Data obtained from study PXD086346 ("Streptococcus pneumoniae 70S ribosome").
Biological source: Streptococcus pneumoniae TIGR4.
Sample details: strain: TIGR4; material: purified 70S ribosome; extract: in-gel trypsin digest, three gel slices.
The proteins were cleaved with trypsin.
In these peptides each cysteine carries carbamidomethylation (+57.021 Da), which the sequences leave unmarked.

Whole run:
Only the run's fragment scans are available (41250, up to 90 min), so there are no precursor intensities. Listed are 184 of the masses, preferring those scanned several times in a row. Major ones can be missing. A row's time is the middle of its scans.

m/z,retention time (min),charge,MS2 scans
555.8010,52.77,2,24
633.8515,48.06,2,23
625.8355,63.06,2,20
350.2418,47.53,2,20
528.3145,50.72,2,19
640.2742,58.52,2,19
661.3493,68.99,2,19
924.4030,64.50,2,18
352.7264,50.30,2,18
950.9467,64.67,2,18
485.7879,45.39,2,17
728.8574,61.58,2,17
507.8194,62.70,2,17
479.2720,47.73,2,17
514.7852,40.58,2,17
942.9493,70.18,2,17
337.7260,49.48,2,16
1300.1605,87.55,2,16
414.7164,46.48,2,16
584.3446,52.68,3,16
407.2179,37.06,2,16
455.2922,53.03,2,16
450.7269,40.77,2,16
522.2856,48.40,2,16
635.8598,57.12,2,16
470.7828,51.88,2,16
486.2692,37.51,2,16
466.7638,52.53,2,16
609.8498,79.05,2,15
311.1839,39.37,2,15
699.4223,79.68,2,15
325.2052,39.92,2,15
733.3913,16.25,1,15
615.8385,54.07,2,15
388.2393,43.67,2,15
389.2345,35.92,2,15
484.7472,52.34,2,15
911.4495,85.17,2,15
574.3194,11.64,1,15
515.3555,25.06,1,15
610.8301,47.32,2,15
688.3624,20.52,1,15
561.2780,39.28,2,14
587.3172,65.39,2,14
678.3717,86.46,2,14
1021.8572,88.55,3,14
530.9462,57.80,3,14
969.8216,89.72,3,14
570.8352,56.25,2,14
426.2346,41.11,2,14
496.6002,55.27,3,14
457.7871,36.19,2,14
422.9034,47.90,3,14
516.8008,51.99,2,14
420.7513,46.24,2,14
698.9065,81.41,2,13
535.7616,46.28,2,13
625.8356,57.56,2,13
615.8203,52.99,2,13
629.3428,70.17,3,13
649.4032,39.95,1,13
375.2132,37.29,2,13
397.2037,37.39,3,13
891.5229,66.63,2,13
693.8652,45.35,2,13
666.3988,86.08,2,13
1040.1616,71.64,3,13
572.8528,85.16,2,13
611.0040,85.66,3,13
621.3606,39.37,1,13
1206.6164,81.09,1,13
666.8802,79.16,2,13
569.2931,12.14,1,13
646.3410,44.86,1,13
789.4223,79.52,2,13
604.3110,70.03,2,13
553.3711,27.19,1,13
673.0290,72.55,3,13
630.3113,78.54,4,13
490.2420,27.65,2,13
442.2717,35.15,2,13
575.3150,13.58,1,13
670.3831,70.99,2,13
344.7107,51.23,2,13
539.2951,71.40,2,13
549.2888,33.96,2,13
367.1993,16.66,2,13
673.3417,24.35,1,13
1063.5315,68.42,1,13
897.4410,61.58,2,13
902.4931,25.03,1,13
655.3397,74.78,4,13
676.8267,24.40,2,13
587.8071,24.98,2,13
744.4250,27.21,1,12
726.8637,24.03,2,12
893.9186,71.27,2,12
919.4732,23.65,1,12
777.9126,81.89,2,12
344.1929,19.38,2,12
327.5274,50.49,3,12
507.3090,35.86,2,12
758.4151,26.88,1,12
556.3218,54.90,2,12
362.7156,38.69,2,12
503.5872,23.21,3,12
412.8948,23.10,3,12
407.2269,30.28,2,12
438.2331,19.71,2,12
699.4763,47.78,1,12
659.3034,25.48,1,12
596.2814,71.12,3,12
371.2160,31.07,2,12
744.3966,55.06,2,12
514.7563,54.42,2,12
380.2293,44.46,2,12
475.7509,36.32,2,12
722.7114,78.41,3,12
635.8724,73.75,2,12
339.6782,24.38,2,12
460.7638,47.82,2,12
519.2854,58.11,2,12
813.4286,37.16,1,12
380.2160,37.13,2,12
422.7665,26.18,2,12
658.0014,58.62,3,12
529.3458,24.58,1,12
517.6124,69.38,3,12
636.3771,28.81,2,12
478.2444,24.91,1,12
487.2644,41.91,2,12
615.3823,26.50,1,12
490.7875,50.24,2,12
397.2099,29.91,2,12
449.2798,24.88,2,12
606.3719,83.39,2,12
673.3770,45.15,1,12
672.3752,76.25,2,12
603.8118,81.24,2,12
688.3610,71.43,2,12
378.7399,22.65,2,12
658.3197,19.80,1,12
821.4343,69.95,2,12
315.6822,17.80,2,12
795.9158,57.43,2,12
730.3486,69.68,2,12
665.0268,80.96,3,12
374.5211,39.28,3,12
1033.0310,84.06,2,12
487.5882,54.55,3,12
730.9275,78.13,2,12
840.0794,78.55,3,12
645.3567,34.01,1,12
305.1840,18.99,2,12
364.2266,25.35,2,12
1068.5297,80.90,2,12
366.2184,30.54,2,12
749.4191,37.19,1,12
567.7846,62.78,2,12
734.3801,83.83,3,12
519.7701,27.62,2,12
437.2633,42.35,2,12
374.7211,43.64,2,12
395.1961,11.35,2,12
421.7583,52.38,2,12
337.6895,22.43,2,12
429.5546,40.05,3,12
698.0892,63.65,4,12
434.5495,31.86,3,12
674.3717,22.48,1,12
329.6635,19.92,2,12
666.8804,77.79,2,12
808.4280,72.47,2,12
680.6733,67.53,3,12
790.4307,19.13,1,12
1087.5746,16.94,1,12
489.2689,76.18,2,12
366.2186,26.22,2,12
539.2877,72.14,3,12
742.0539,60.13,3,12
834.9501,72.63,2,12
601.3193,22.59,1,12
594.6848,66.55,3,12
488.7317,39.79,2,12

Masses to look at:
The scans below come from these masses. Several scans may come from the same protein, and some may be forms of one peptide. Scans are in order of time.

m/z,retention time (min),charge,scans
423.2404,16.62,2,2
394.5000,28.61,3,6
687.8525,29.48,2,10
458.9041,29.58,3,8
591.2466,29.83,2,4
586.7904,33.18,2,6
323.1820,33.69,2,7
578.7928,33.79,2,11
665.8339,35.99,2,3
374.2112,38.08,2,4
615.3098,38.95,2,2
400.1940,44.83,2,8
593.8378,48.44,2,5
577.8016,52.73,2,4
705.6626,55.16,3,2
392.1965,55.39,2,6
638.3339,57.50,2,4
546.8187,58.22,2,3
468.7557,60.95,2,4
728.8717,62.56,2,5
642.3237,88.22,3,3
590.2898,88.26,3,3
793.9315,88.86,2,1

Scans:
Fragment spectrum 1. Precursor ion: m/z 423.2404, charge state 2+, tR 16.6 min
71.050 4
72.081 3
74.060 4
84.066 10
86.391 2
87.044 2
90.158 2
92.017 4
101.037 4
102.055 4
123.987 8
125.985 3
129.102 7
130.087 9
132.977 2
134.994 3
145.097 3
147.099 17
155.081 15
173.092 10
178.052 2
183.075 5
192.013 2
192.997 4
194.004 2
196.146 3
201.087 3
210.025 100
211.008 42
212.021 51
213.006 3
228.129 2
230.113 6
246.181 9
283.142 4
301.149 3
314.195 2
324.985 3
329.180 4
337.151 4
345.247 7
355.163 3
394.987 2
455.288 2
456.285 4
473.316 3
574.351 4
Sequences that fit:
1. EAATQVVK | high
From: Polyribonucleotide nucleotidyltransferase (pnp, Q97S28)
Marked peaks:
- V immonium, 72.081
- T immonium, 74.060
- a1, 102.055
- y1-H2O, 129.102
- y1-NH3, 130.087
- a2, 173.092
- b2-H2O, 183.075
- b2, 201.087
- y2, 246.181
- y6-H2O(2+), 314.195
- y3, 345.247
- b4-H2O, 355.163
- y4-NH3, 456.285
- y4, 473.316
- y5, 574.351

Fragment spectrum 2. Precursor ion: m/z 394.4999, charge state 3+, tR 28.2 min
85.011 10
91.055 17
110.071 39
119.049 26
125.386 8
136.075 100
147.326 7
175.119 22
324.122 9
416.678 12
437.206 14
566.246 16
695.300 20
Sequences that fit:
1. YADHEEFDR | high
From: Polyribonucleotide nucleotidyltransferase (pnp, Q97S28)
Marked peaks:
- H immonium, 110.071
- Y immonium, 136.075
- y1, 175.119
- y6(2+), 416.678
- y3, 437.206
- y4, 566.246
- y5, 695.300

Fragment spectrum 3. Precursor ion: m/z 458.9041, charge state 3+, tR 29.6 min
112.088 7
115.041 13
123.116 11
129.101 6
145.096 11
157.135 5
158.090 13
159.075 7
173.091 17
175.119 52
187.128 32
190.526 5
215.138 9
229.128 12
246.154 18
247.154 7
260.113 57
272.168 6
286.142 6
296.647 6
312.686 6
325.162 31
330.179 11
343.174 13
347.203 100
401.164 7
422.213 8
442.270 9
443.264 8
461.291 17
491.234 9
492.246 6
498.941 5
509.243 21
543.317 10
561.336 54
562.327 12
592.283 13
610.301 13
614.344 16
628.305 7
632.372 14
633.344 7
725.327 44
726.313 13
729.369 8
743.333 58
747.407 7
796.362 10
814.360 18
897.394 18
Sequences that fit:
1. EGRPSTDATLTAR | high
From: Polyribonucleotide nucleotidyltransferase (pnp, Q97S28)
Marked peaks:
- R-NH3 immonium, 112.088
- AT-CO internal, 145.096
- y1-NH3, 158.090
- a2, 159.075
- AT internal, 173.091
- y1, 175.119
- TL internal, 215.138
- y2-NH3, 229.128
- y2, 246.154
- y5-H2O(2+), 272.168
- PST internal, 286.142
- b3-H2O, 325.162
- y3-NH3, 330.179
- b3, 343.174
- y3, 347.203
- PSTD internal, 401.164
- b4-H2O, 422.213
- y4-H2O, 442.270
- y4-NH3, 443.264
- b5-H2O, 509.243
- y5-H2O, 543.317
- y5, 561.336
- b12-NH3(2+), 592.283
- b6-H2O, 610.301
- b6, 628.305
- y6, 632.372
- b7-H2O, 725.327
- b7-NH3, 726.313
- b7, 743.333
- y7, 747.407
- b8-H2O, 796.362
- b8, 814.360
- b9-H2O, 897.394

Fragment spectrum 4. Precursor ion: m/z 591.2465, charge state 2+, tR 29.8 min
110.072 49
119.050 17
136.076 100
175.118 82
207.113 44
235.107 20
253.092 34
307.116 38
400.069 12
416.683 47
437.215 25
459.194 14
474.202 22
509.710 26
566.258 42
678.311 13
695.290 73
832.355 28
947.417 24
The same neutral mass as scan 2, in a different charge state, but 2 min later. Recurring here: that scan's y1, y3, y4, y5 and y6(2+).
Sequences that fit:
1. YADHEEFDR | high
From: Polyribonucleotide nucleotidyltransferase (pnp, Q97S28)
Marked peaks:
- H immonium, 110.072
- Y immonium, 136.076
- y1, 175.118
- a2, 207.113
- b2, 235.107
- DH internal, 253.092
- y6(2+), 416.683
- y3, 437.215
- y7(2+), 474.202
- y8(2+), 509.710
- y4, 566.258
- y5, 695.290
- y6, 832.355

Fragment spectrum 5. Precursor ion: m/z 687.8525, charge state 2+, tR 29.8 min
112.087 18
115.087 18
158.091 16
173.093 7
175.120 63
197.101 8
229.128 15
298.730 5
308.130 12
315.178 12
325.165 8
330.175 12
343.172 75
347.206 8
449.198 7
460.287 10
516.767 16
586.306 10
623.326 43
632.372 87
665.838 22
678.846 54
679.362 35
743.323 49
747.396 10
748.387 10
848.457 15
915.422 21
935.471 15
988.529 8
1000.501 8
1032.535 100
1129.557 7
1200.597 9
The same neutral mass as scan 3, in a different charge state and at about the same time. Recurring here: scan 3's b3, b7, y1, y3, y6 and y7.
Sequences that fit:
1. EGRPSTDATLTAR | high
From: Polyribonucleotide nucleotidyltransferase (pnp, Q97S28)
Marked peaks:
- R-NH3 immonium, 112.087
- y1-NH3, 158.091
- AT internal, 173.093
- y1, 175.120
- y2-NH3, 229.128
- a3, 315.178
- b3-H2O, 325.165
- y3-NH3, 330.175
- b3, 343.172
- y3, 347.206
- b9-H2O(2+), 449.198
- y4, 460.287
- y10(2+), 516.767
- y11-NH3(2+), 586.306
- y12(2+), 623.326
- y6, 632.372
- prec-H2O(2+), 678.846
- b7, 743.323
- y7, 747.396
- y8, 848.457
- b9, 915.422
- y9, 935.471
- y10, 1032.535
- b11, 1129.557
- b12, 1200.597

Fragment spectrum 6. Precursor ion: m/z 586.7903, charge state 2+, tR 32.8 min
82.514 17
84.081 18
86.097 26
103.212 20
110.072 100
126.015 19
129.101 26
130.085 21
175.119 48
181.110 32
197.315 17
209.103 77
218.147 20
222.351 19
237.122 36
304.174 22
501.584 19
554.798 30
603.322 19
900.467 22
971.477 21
Sequences that fit:
1. HAINM(+15.99)VESGAK | low
From: Polyribonucleotide nucleotidyltransferase (pnp, Q97S28), if the peptide is right
Marked peaks:
- K-NH3 immonium, 84.081
- L/I immonium, 86.097
- H immonium, 110.072
- y1-H2O, 129.101
- y1-NH3, 130.085
- a2, 181.110
- b2, 209.103
- y2, 218.147
- y5-H2O(2+), 237.122
- b3-H2O, 304.174

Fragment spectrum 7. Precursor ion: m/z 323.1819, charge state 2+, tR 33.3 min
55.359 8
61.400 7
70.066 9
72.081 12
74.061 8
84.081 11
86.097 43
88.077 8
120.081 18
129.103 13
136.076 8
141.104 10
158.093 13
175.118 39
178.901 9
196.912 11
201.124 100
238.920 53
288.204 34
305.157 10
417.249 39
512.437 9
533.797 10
Sequences that fit: unidentified

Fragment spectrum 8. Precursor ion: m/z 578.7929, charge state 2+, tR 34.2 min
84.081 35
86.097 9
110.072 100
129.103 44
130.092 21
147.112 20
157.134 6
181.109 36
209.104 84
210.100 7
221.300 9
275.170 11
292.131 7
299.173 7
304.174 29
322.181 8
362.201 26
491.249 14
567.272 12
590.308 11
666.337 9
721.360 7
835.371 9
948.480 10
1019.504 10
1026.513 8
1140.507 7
Sequences that fit:
1. HAINMVESGAK | high
From: Polyribonucleotide nucleotidyltransferase (pnp, Q97S28)
Marked peaks:
- K-NH3 immonium, 84.081
- L/I immonium, 86.097
- H immonium, 110.072
- y1-H2O, 129.103
- y1, 147.112
- a2, 181.109
- b2, 209.104
- y3, 275.170
- AIN internal, 299.173
- b3-H2O, 304.174
- b3, 322.181
- y4, 362.201
- y5, 491.249
- b5, 567.272
- y6, 590.308
- b6, 666.337
- y7, 721.360
- y9, 948.480
- y10, 1019.504

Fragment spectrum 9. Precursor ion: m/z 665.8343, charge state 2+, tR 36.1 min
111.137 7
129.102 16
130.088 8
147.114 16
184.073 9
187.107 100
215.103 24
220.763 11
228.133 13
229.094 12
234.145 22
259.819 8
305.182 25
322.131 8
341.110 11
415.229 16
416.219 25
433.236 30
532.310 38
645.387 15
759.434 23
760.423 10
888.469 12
Sequences that fit:
1. DVNNENIVQASK | high
From: Sugar ABC transporter, sugar-binding protein (SP_1683, A0A0H2URD1)
Marked peaks:
- y1-H2O, 129.102
- y1-NH3, 130.088
- y1, 147.114
- a2, 187.107
- b2, 215.103
- NI internal, 228.133
- NN internal, 229.094
- y2, 234.145
- y3, 305.182
- y4-H2O, 415.229
- y4-NH3, 416.219
- y4, 433.236
- y5, 532.310
- y6, 645.387
- y7, 759.434
- y8, 888.469

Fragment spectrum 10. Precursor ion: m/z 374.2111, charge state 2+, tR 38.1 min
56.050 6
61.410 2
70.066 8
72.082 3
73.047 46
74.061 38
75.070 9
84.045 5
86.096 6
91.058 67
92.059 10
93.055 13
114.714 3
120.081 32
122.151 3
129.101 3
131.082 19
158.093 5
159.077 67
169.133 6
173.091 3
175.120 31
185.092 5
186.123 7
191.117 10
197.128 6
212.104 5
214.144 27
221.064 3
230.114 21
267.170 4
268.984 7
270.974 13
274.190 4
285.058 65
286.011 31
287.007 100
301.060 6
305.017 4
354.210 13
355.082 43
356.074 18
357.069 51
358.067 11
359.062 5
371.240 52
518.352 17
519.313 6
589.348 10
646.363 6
Sequences that fit:
1. TGAFPVR | high
From: Sugar ABC transporter, sugar-binding protein (SP_1683, A0A0H2URD1)
Marked peaks:
- P immonium, 70.066
- V immonium, 72.082
- a1, 74.061
- F immonium, 120.081
- a2, 131.082
- y1-NH3, 158.093
- b2, 159.077
- y1, 175.120
- b3-H2O, 212.104
- b3, 230.114
- y2, 274.190
- y3-NH3, 354.210
- y3, 371.240
- y5, 589.348
- y6, 646.363

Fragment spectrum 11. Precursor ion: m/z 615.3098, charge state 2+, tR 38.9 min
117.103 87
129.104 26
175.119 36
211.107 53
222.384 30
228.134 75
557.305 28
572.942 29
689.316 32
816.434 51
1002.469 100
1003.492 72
Sequences that fit:
1. VQGEGAAEEIAR | fairly high
From: Exodeoxyribonuclease 7 large subunit (xseA, Q97QJ8)
Marked peaks:
- y1, 175.119
- b2-NH3, 211.107
- b2, 228.134
- y8, 816.434
- y10, 1002.469

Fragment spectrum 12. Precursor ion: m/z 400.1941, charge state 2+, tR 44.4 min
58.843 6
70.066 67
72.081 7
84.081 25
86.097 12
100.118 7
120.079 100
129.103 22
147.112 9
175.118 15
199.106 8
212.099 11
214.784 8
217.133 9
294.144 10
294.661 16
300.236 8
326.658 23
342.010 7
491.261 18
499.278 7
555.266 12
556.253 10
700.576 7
Sequences that fit:
1. FPGGFM(+15.99)K | high
From: Polyribonucleotide nucleotidyltransferase (pnp, Q97S28)
Marked peaks:
- P immonium, 70.066
- K-NH3 immonium, 84.081
- F immonium, 120.079
- y1-H2O, 129.103
- y1, 147.112
- a2, 217.133
- y2, 294.144
- y6-CH4SO(2+), 294.661
- y6(2+), 326.658
- y5-CH4SO, 491.261
- y5, 555.266

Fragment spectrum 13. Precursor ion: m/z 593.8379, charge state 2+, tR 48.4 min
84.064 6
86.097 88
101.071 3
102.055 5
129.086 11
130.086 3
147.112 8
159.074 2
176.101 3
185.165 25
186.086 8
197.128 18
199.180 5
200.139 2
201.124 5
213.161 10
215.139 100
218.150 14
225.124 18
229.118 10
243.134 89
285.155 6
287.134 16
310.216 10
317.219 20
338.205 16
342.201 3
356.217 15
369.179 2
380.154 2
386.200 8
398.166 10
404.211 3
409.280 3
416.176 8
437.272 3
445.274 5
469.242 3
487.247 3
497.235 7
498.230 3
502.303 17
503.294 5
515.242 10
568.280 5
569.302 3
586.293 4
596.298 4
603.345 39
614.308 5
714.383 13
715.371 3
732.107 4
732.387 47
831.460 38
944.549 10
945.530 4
Sequences that fit:
1. ELIVETGQVAK | high
From: Polyribonucleotide nucleotidyltransferase (pnp, Q97S28)
Marked peaks:
- L/I immonium, 86.097
- Q immonium, 101.071
- a1, 102.055
- y1-NH3, 130.086
- y1, 147.112
- IV-CO internal, 185.165
- GQ internal, 186.086
- y2-H2O, 200.139
- y2-NH3, 201.124
- IV internal, 213.161
- a2, 215.139
- y2, 218.150
- b2-H2O, 225.124
- VE internal, 229.118
- b2, 243.134
- GQV internal, 285.155
- TGQ internal, 287.134
- y3, 317.219
- b3-H2O, 338.205
- IVE internal, 342.201
- b3, 356.217
- TGQV internal, 386.200
- ETGQ internal, 416.176
- b4-H2O, 437.272
- y4, 445.274
- y5, 502.303
- y6, 603.345
- y7-H2O, 714.383
- y7-NH3, 715.371
- y7, 732.387
- y8, 831.460
- y9, 944.549

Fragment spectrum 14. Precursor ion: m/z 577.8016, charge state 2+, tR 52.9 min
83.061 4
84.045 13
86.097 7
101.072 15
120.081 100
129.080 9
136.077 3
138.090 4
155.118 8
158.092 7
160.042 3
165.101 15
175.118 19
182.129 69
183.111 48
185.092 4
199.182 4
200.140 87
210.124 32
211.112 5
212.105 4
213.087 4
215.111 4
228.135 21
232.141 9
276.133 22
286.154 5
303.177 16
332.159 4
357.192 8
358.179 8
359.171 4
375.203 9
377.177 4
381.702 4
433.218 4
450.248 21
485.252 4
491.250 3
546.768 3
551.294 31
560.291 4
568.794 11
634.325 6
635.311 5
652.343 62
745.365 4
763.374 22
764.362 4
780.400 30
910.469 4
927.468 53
Sequences that fit:
1. QVFQTTFAGR | high
From: Polyribonucleotide nucleotidyltransferase (pnp, Q97S28)
Marked peaks:
- Q-NH3 immonium, 84.045
- a1, 101.072
- F immonium, 120.081
- y1-NH3, 158.092
- y1, 175.118
- a2, 200.140
- b2-H2O, 210.124
- b2, 228.135
- y2, 232.141
- FQ internal, 276.133
- y3-NH3, 286.154
- y3, 303.177
- b3-H2O, 357.192
- b3-NH3, 358.179
- b3, 375.203
- y7-H2O(2+), 381.702
- y4-NH3, 433.218
- y4, 450.248
- b4-H2O, 485.252
- y5, 551.294
- prec-H2O(2+), 568.794
- y6-H2O, 634.325
- y6-NH3, 635.311
- y6, 652.343
- y7-NH3, 763.374
- y7, 780.400
- y8, 927.468

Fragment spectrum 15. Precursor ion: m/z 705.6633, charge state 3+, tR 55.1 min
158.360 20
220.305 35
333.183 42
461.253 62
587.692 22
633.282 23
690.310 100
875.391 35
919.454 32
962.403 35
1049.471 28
Sequences that fit:
1. DKGYTPGSLFSSGQGGDQGTR | fairly high
From: Sugar ABC transporter, sugar-binding protein (SP_1683, A0A0H2URD1)
Marked peaks:
- y3, 333.183
- y4, 461.253
- y7, 690.310
- y9, 875.391
- b9, 919.454
- b20-NH3(2+), 962.403
- y11, 1049.471

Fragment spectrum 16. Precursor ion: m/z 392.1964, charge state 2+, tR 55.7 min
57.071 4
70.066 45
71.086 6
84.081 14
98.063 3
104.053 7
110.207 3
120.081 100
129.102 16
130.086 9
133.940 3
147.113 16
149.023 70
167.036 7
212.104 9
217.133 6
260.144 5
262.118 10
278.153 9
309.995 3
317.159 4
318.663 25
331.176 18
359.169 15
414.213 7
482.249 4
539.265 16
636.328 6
Against scan 12, this peptide measures about 16.00 Da lighter. The peaks in common include scan 12's y1. Moved by the same mass, divided by the ion's charge: that scan's y2 to 278.153, y5 to 539.265, y6(2+) to 318.663.
Sequences that fit:
1. FPGGFMK | high
From: Polyribonucleotide nucleotidyltransferase (pnp, Q97S28)
Marked peaks:
- P immonium, 70.066
- K-NH3 immonium, 84.081
- M immonium, 104.053
- F immonium, 120.081
- y1-H2O, 129.102
- y1-NH3, 130.086
- y1, 147.113
- PGG internal, 212.104
- a2, 217.133
- y2-H2O, 260.144
- GGF internal, 262.118
- y2, 278.153
- y6(2+), 318.663
- a4, 331.176
- b4, 359.169
- y4, 482.249
- y5, 539.265
- y6, 636.328

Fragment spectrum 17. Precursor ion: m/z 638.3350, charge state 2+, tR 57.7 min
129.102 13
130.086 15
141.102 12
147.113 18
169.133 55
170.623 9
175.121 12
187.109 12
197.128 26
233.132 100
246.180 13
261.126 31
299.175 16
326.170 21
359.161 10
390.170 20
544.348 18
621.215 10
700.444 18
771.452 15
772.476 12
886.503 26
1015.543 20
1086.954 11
Sequences that fit:
1. M(+15.99)LEDAGVANLVK | high
From: Sugar ABC transporter, sugar-binding protein (SP_1683, A0A0H2URD1)
Marked peaks:
- y1-H2O, 129.102
- y1-NH3, 130.086
- y1, 147.113
- b2-CH4SO, 197.128
- a2, 233.132
- y2, 246.180
- b2, 261.126
- b3-CH4SO, 326.170
- b3, 390.170
- y5, 544.348
- y7, 700.444
- y9, 886.503
- y10, 1015.543

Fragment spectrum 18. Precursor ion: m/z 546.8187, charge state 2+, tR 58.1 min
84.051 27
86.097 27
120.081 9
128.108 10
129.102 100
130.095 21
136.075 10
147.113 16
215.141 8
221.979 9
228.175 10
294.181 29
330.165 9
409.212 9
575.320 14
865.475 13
Sequences that fit:
1. VKLETIDFK | high
From: Sugar ABC transporter, sugar-binding protein (SP_1683, A0A0H2URD1)
Marked peaks:
- L/I immonium, 86.097
- F immonium, 120.081
- y1-H2O, 129.102
- y1, 147.113
- b2, 228.175
- y2, 294.181
- y3, 409.212
- y7, 865.475

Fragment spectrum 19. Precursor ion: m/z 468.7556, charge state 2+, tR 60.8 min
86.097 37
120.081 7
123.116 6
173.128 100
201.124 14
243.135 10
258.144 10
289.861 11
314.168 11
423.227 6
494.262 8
Sequences that fit:
1. SIIEAFEK | fairly high
From: Sugar ABC transporter, sugar-binding protein (SP_1683, A0A0H2URD1)
Marked peaks:
- L/I immonium, 86.097
- F immonium, 120.081
- a2, 173.128
- b2, 201.124
- IE internal, 243.135
- y2-H2O, 258.144
- y3, 423.227
- y4, 494.262

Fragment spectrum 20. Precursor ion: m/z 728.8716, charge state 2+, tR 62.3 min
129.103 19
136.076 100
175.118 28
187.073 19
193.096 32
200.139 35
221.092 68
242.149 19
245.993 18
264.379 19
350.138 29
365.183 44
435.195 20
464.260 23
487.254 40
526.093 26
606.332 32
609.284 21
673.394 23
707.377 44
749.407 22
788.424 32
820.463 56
Sequences that fit:
1. YGESTVLTAAVMSK | high
From: Polyribonucleotide nucleotidyltransferase (pnp, Q97S28)
Marked peaks:
- y1-H2O, 129.103
- Y immonium, 136.076
- GE internal, 187.073
- a2, 193.096
- b2, 221.092
- AAV internal, 242.149
- b3, 350.138
- y3, 365.183
- y4, 464.260
- y6, 606.332
- y7, 707.377
- y8, 820.463

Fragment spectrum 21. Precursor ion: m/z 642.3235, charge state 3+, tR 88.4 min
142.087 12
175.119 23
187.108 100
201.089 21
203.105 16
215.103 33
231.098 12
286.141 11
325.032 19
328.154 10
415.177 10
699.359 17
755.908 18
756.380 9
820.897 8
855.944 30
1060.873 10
Sequences that fit:
1. DVAEILEQMEHAEVRR | fairly high
From: Polyribonucleotide nucleotidyltransferase (pnp, Q97S28)
Marked peaks:
- y1, 175.119
- a2, 187.108
- AE internal, 201.089
- b2, 215.103
- b3, 286.141
- b4, 415.177
- y11(2+), 699.359
- y12(2+), 755.908
- y14(2+), 855.944

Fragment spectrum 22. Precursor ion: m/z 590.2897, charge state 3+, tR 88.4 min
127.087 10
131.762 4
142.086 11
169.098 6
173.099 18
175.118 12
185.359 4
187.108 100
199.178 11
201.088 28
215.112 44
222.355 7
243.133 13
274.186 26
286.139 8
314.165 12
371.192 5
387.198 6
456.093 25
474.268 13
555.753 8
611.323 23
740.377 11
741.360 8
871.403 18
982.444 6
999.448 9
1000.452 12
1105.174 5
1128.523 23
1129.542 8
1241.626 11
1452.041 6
Sequences that fit:
1. DVAEILEQMEHAEVR | high
From: Polyribonucleotide nucleotidyltransferase (pnp, Q97S28)
Marked peaks:
- y1, 175.118
- a2, 187.108
- AE internal, 201.088
- EI internal, 243.133
- y2, 274.186
- b3, 286.139
- LEQ internal, 371.192
- y4, 474.268
- y9-H2O(2+), 555.753
- y5, 611.323
- y6, 740.377
- y7, 871.403
- y8-NH3, 982.444
- y8, 999.448
- y9, 1128.523

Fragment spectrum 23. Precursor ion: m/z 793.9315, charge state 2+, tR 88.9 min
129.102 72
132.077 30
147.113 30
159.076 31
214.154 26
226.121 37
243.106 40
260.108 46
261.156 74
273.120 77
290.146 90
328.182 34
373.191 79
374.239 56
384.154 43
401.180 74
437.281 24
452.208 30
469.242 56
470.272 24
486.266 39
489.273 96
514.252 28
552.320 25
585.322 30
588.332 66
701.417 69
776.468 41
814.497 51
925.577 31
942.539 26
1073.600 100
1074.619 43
Sequences that fit:
1. TGNQIMQLLVDLNK | high
From: ABC transporter, ATP-binding protein (SP_0786, A0A0H2UPB8)
Marked peaks:
- y1-H2O, 129.102
- y1, 147.113
- b2, 159.076
- NQ internal, 243.106
- MQ internal, 260.108
- y2, 261.156
- b3, 273.120
- QIM internal, 373.191
- y3, 374.239
- b4-NH3, 384.154
- b4, 401.180
- a5, 486.266
- y4, 489.273
- b5, 514.252
- y10-NH3(2+), 585.322
- y5, 588.332
- y6, 701.417
- y7, 814.497
- y9, 1073.600

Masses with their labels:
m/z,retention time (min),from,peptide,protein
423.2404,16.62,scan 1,EAATQVVK,pnp
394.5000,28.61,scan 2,YADHEEFDR,pnp
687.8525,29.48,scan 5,EGRPSTDATLTAR,pnp
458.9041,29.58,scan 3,EGRPSTDATLTAR,pnp
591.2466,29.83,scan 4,YADHEEFDR,pnp
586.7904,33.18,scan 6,HAINM(+15.99)VESGAK (uncertain),"pnp, if the peptide is right"
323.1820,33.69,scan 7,unassigned,-
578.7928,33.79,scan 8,HAINMVESGAK,pnp
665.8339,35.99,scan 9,DVNNENIVQASK,"Sugar ABC transporter, sugar-binding protein (A0A0H2URD1)"
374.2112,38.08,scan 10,TGAFPVR,"Sugar ABC transporter, sugar-binding protein (A0A0H2URD1)"
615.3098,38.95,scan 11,VQGEGAAEEIAR,xseA
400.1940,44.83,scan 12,FPGGFM(+15.99)K,pnp
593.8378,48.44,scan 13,ELIVETGQVAK,pnp
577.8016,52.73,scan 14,QVFQTTFAGR,pnp
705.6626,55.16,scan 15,DKGYTPGSLFSSGQGGDQGTR,"Sugar ABC transporter, sugar-binding protein (A0A0H2URD1)"
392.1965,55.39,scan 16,FPGGFMK,pnp
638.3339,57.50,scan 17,M(+15.99)LEDAGVANLVK,"Sugar ABC transporter, sugar-binding protein (A0A0H2URD1)"
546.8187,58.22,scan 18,VKLETIDFK,"Sugar ABC transporter, sugar-binding protein (A0A0H2URD1)"
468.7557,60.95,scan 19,SIIEAFEK,"Sugar ABC transporter, sugar-binding protein (A0A0H2URD1)"
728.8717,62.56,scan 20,YGESTVLTAAVMSK,pnp
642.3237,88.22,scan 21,DVAEILEQMEHAEVRR,pnp
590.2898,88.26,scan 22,DVAEILEQMEHAEVR,pnp
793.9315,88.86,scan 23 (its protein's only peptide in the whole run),TGNQIMQLLVDLNK,"ABC transporter, ATP-binding protein (A0A0H2UPB8) (rests on one peptide)"

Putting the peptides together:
- Scans 1, 2, 3, 4, 5, 8, 12, 13, 14, 16, 20, 21 and 22: 10 peptides of Polyribonucleotide nucleotidyltransferase (pnp, Q97S28). These scans cover residues 4-24, 34-47, 71-77, 79-91, 182-192, 265-272, 283-291 and 295-310 of its 737 residues. Scan 6 may belong here too.
- Scans 9, 10, 15, 17, 18 and 19: 6 peptides of Sugar ABC transporter, sugar-binding protein (SP_1683, A0A0H2URD1). These scans cover residues 66-73, 80-88, 137-148, 171-182, 199-219 and 362-368 of its 442 residues.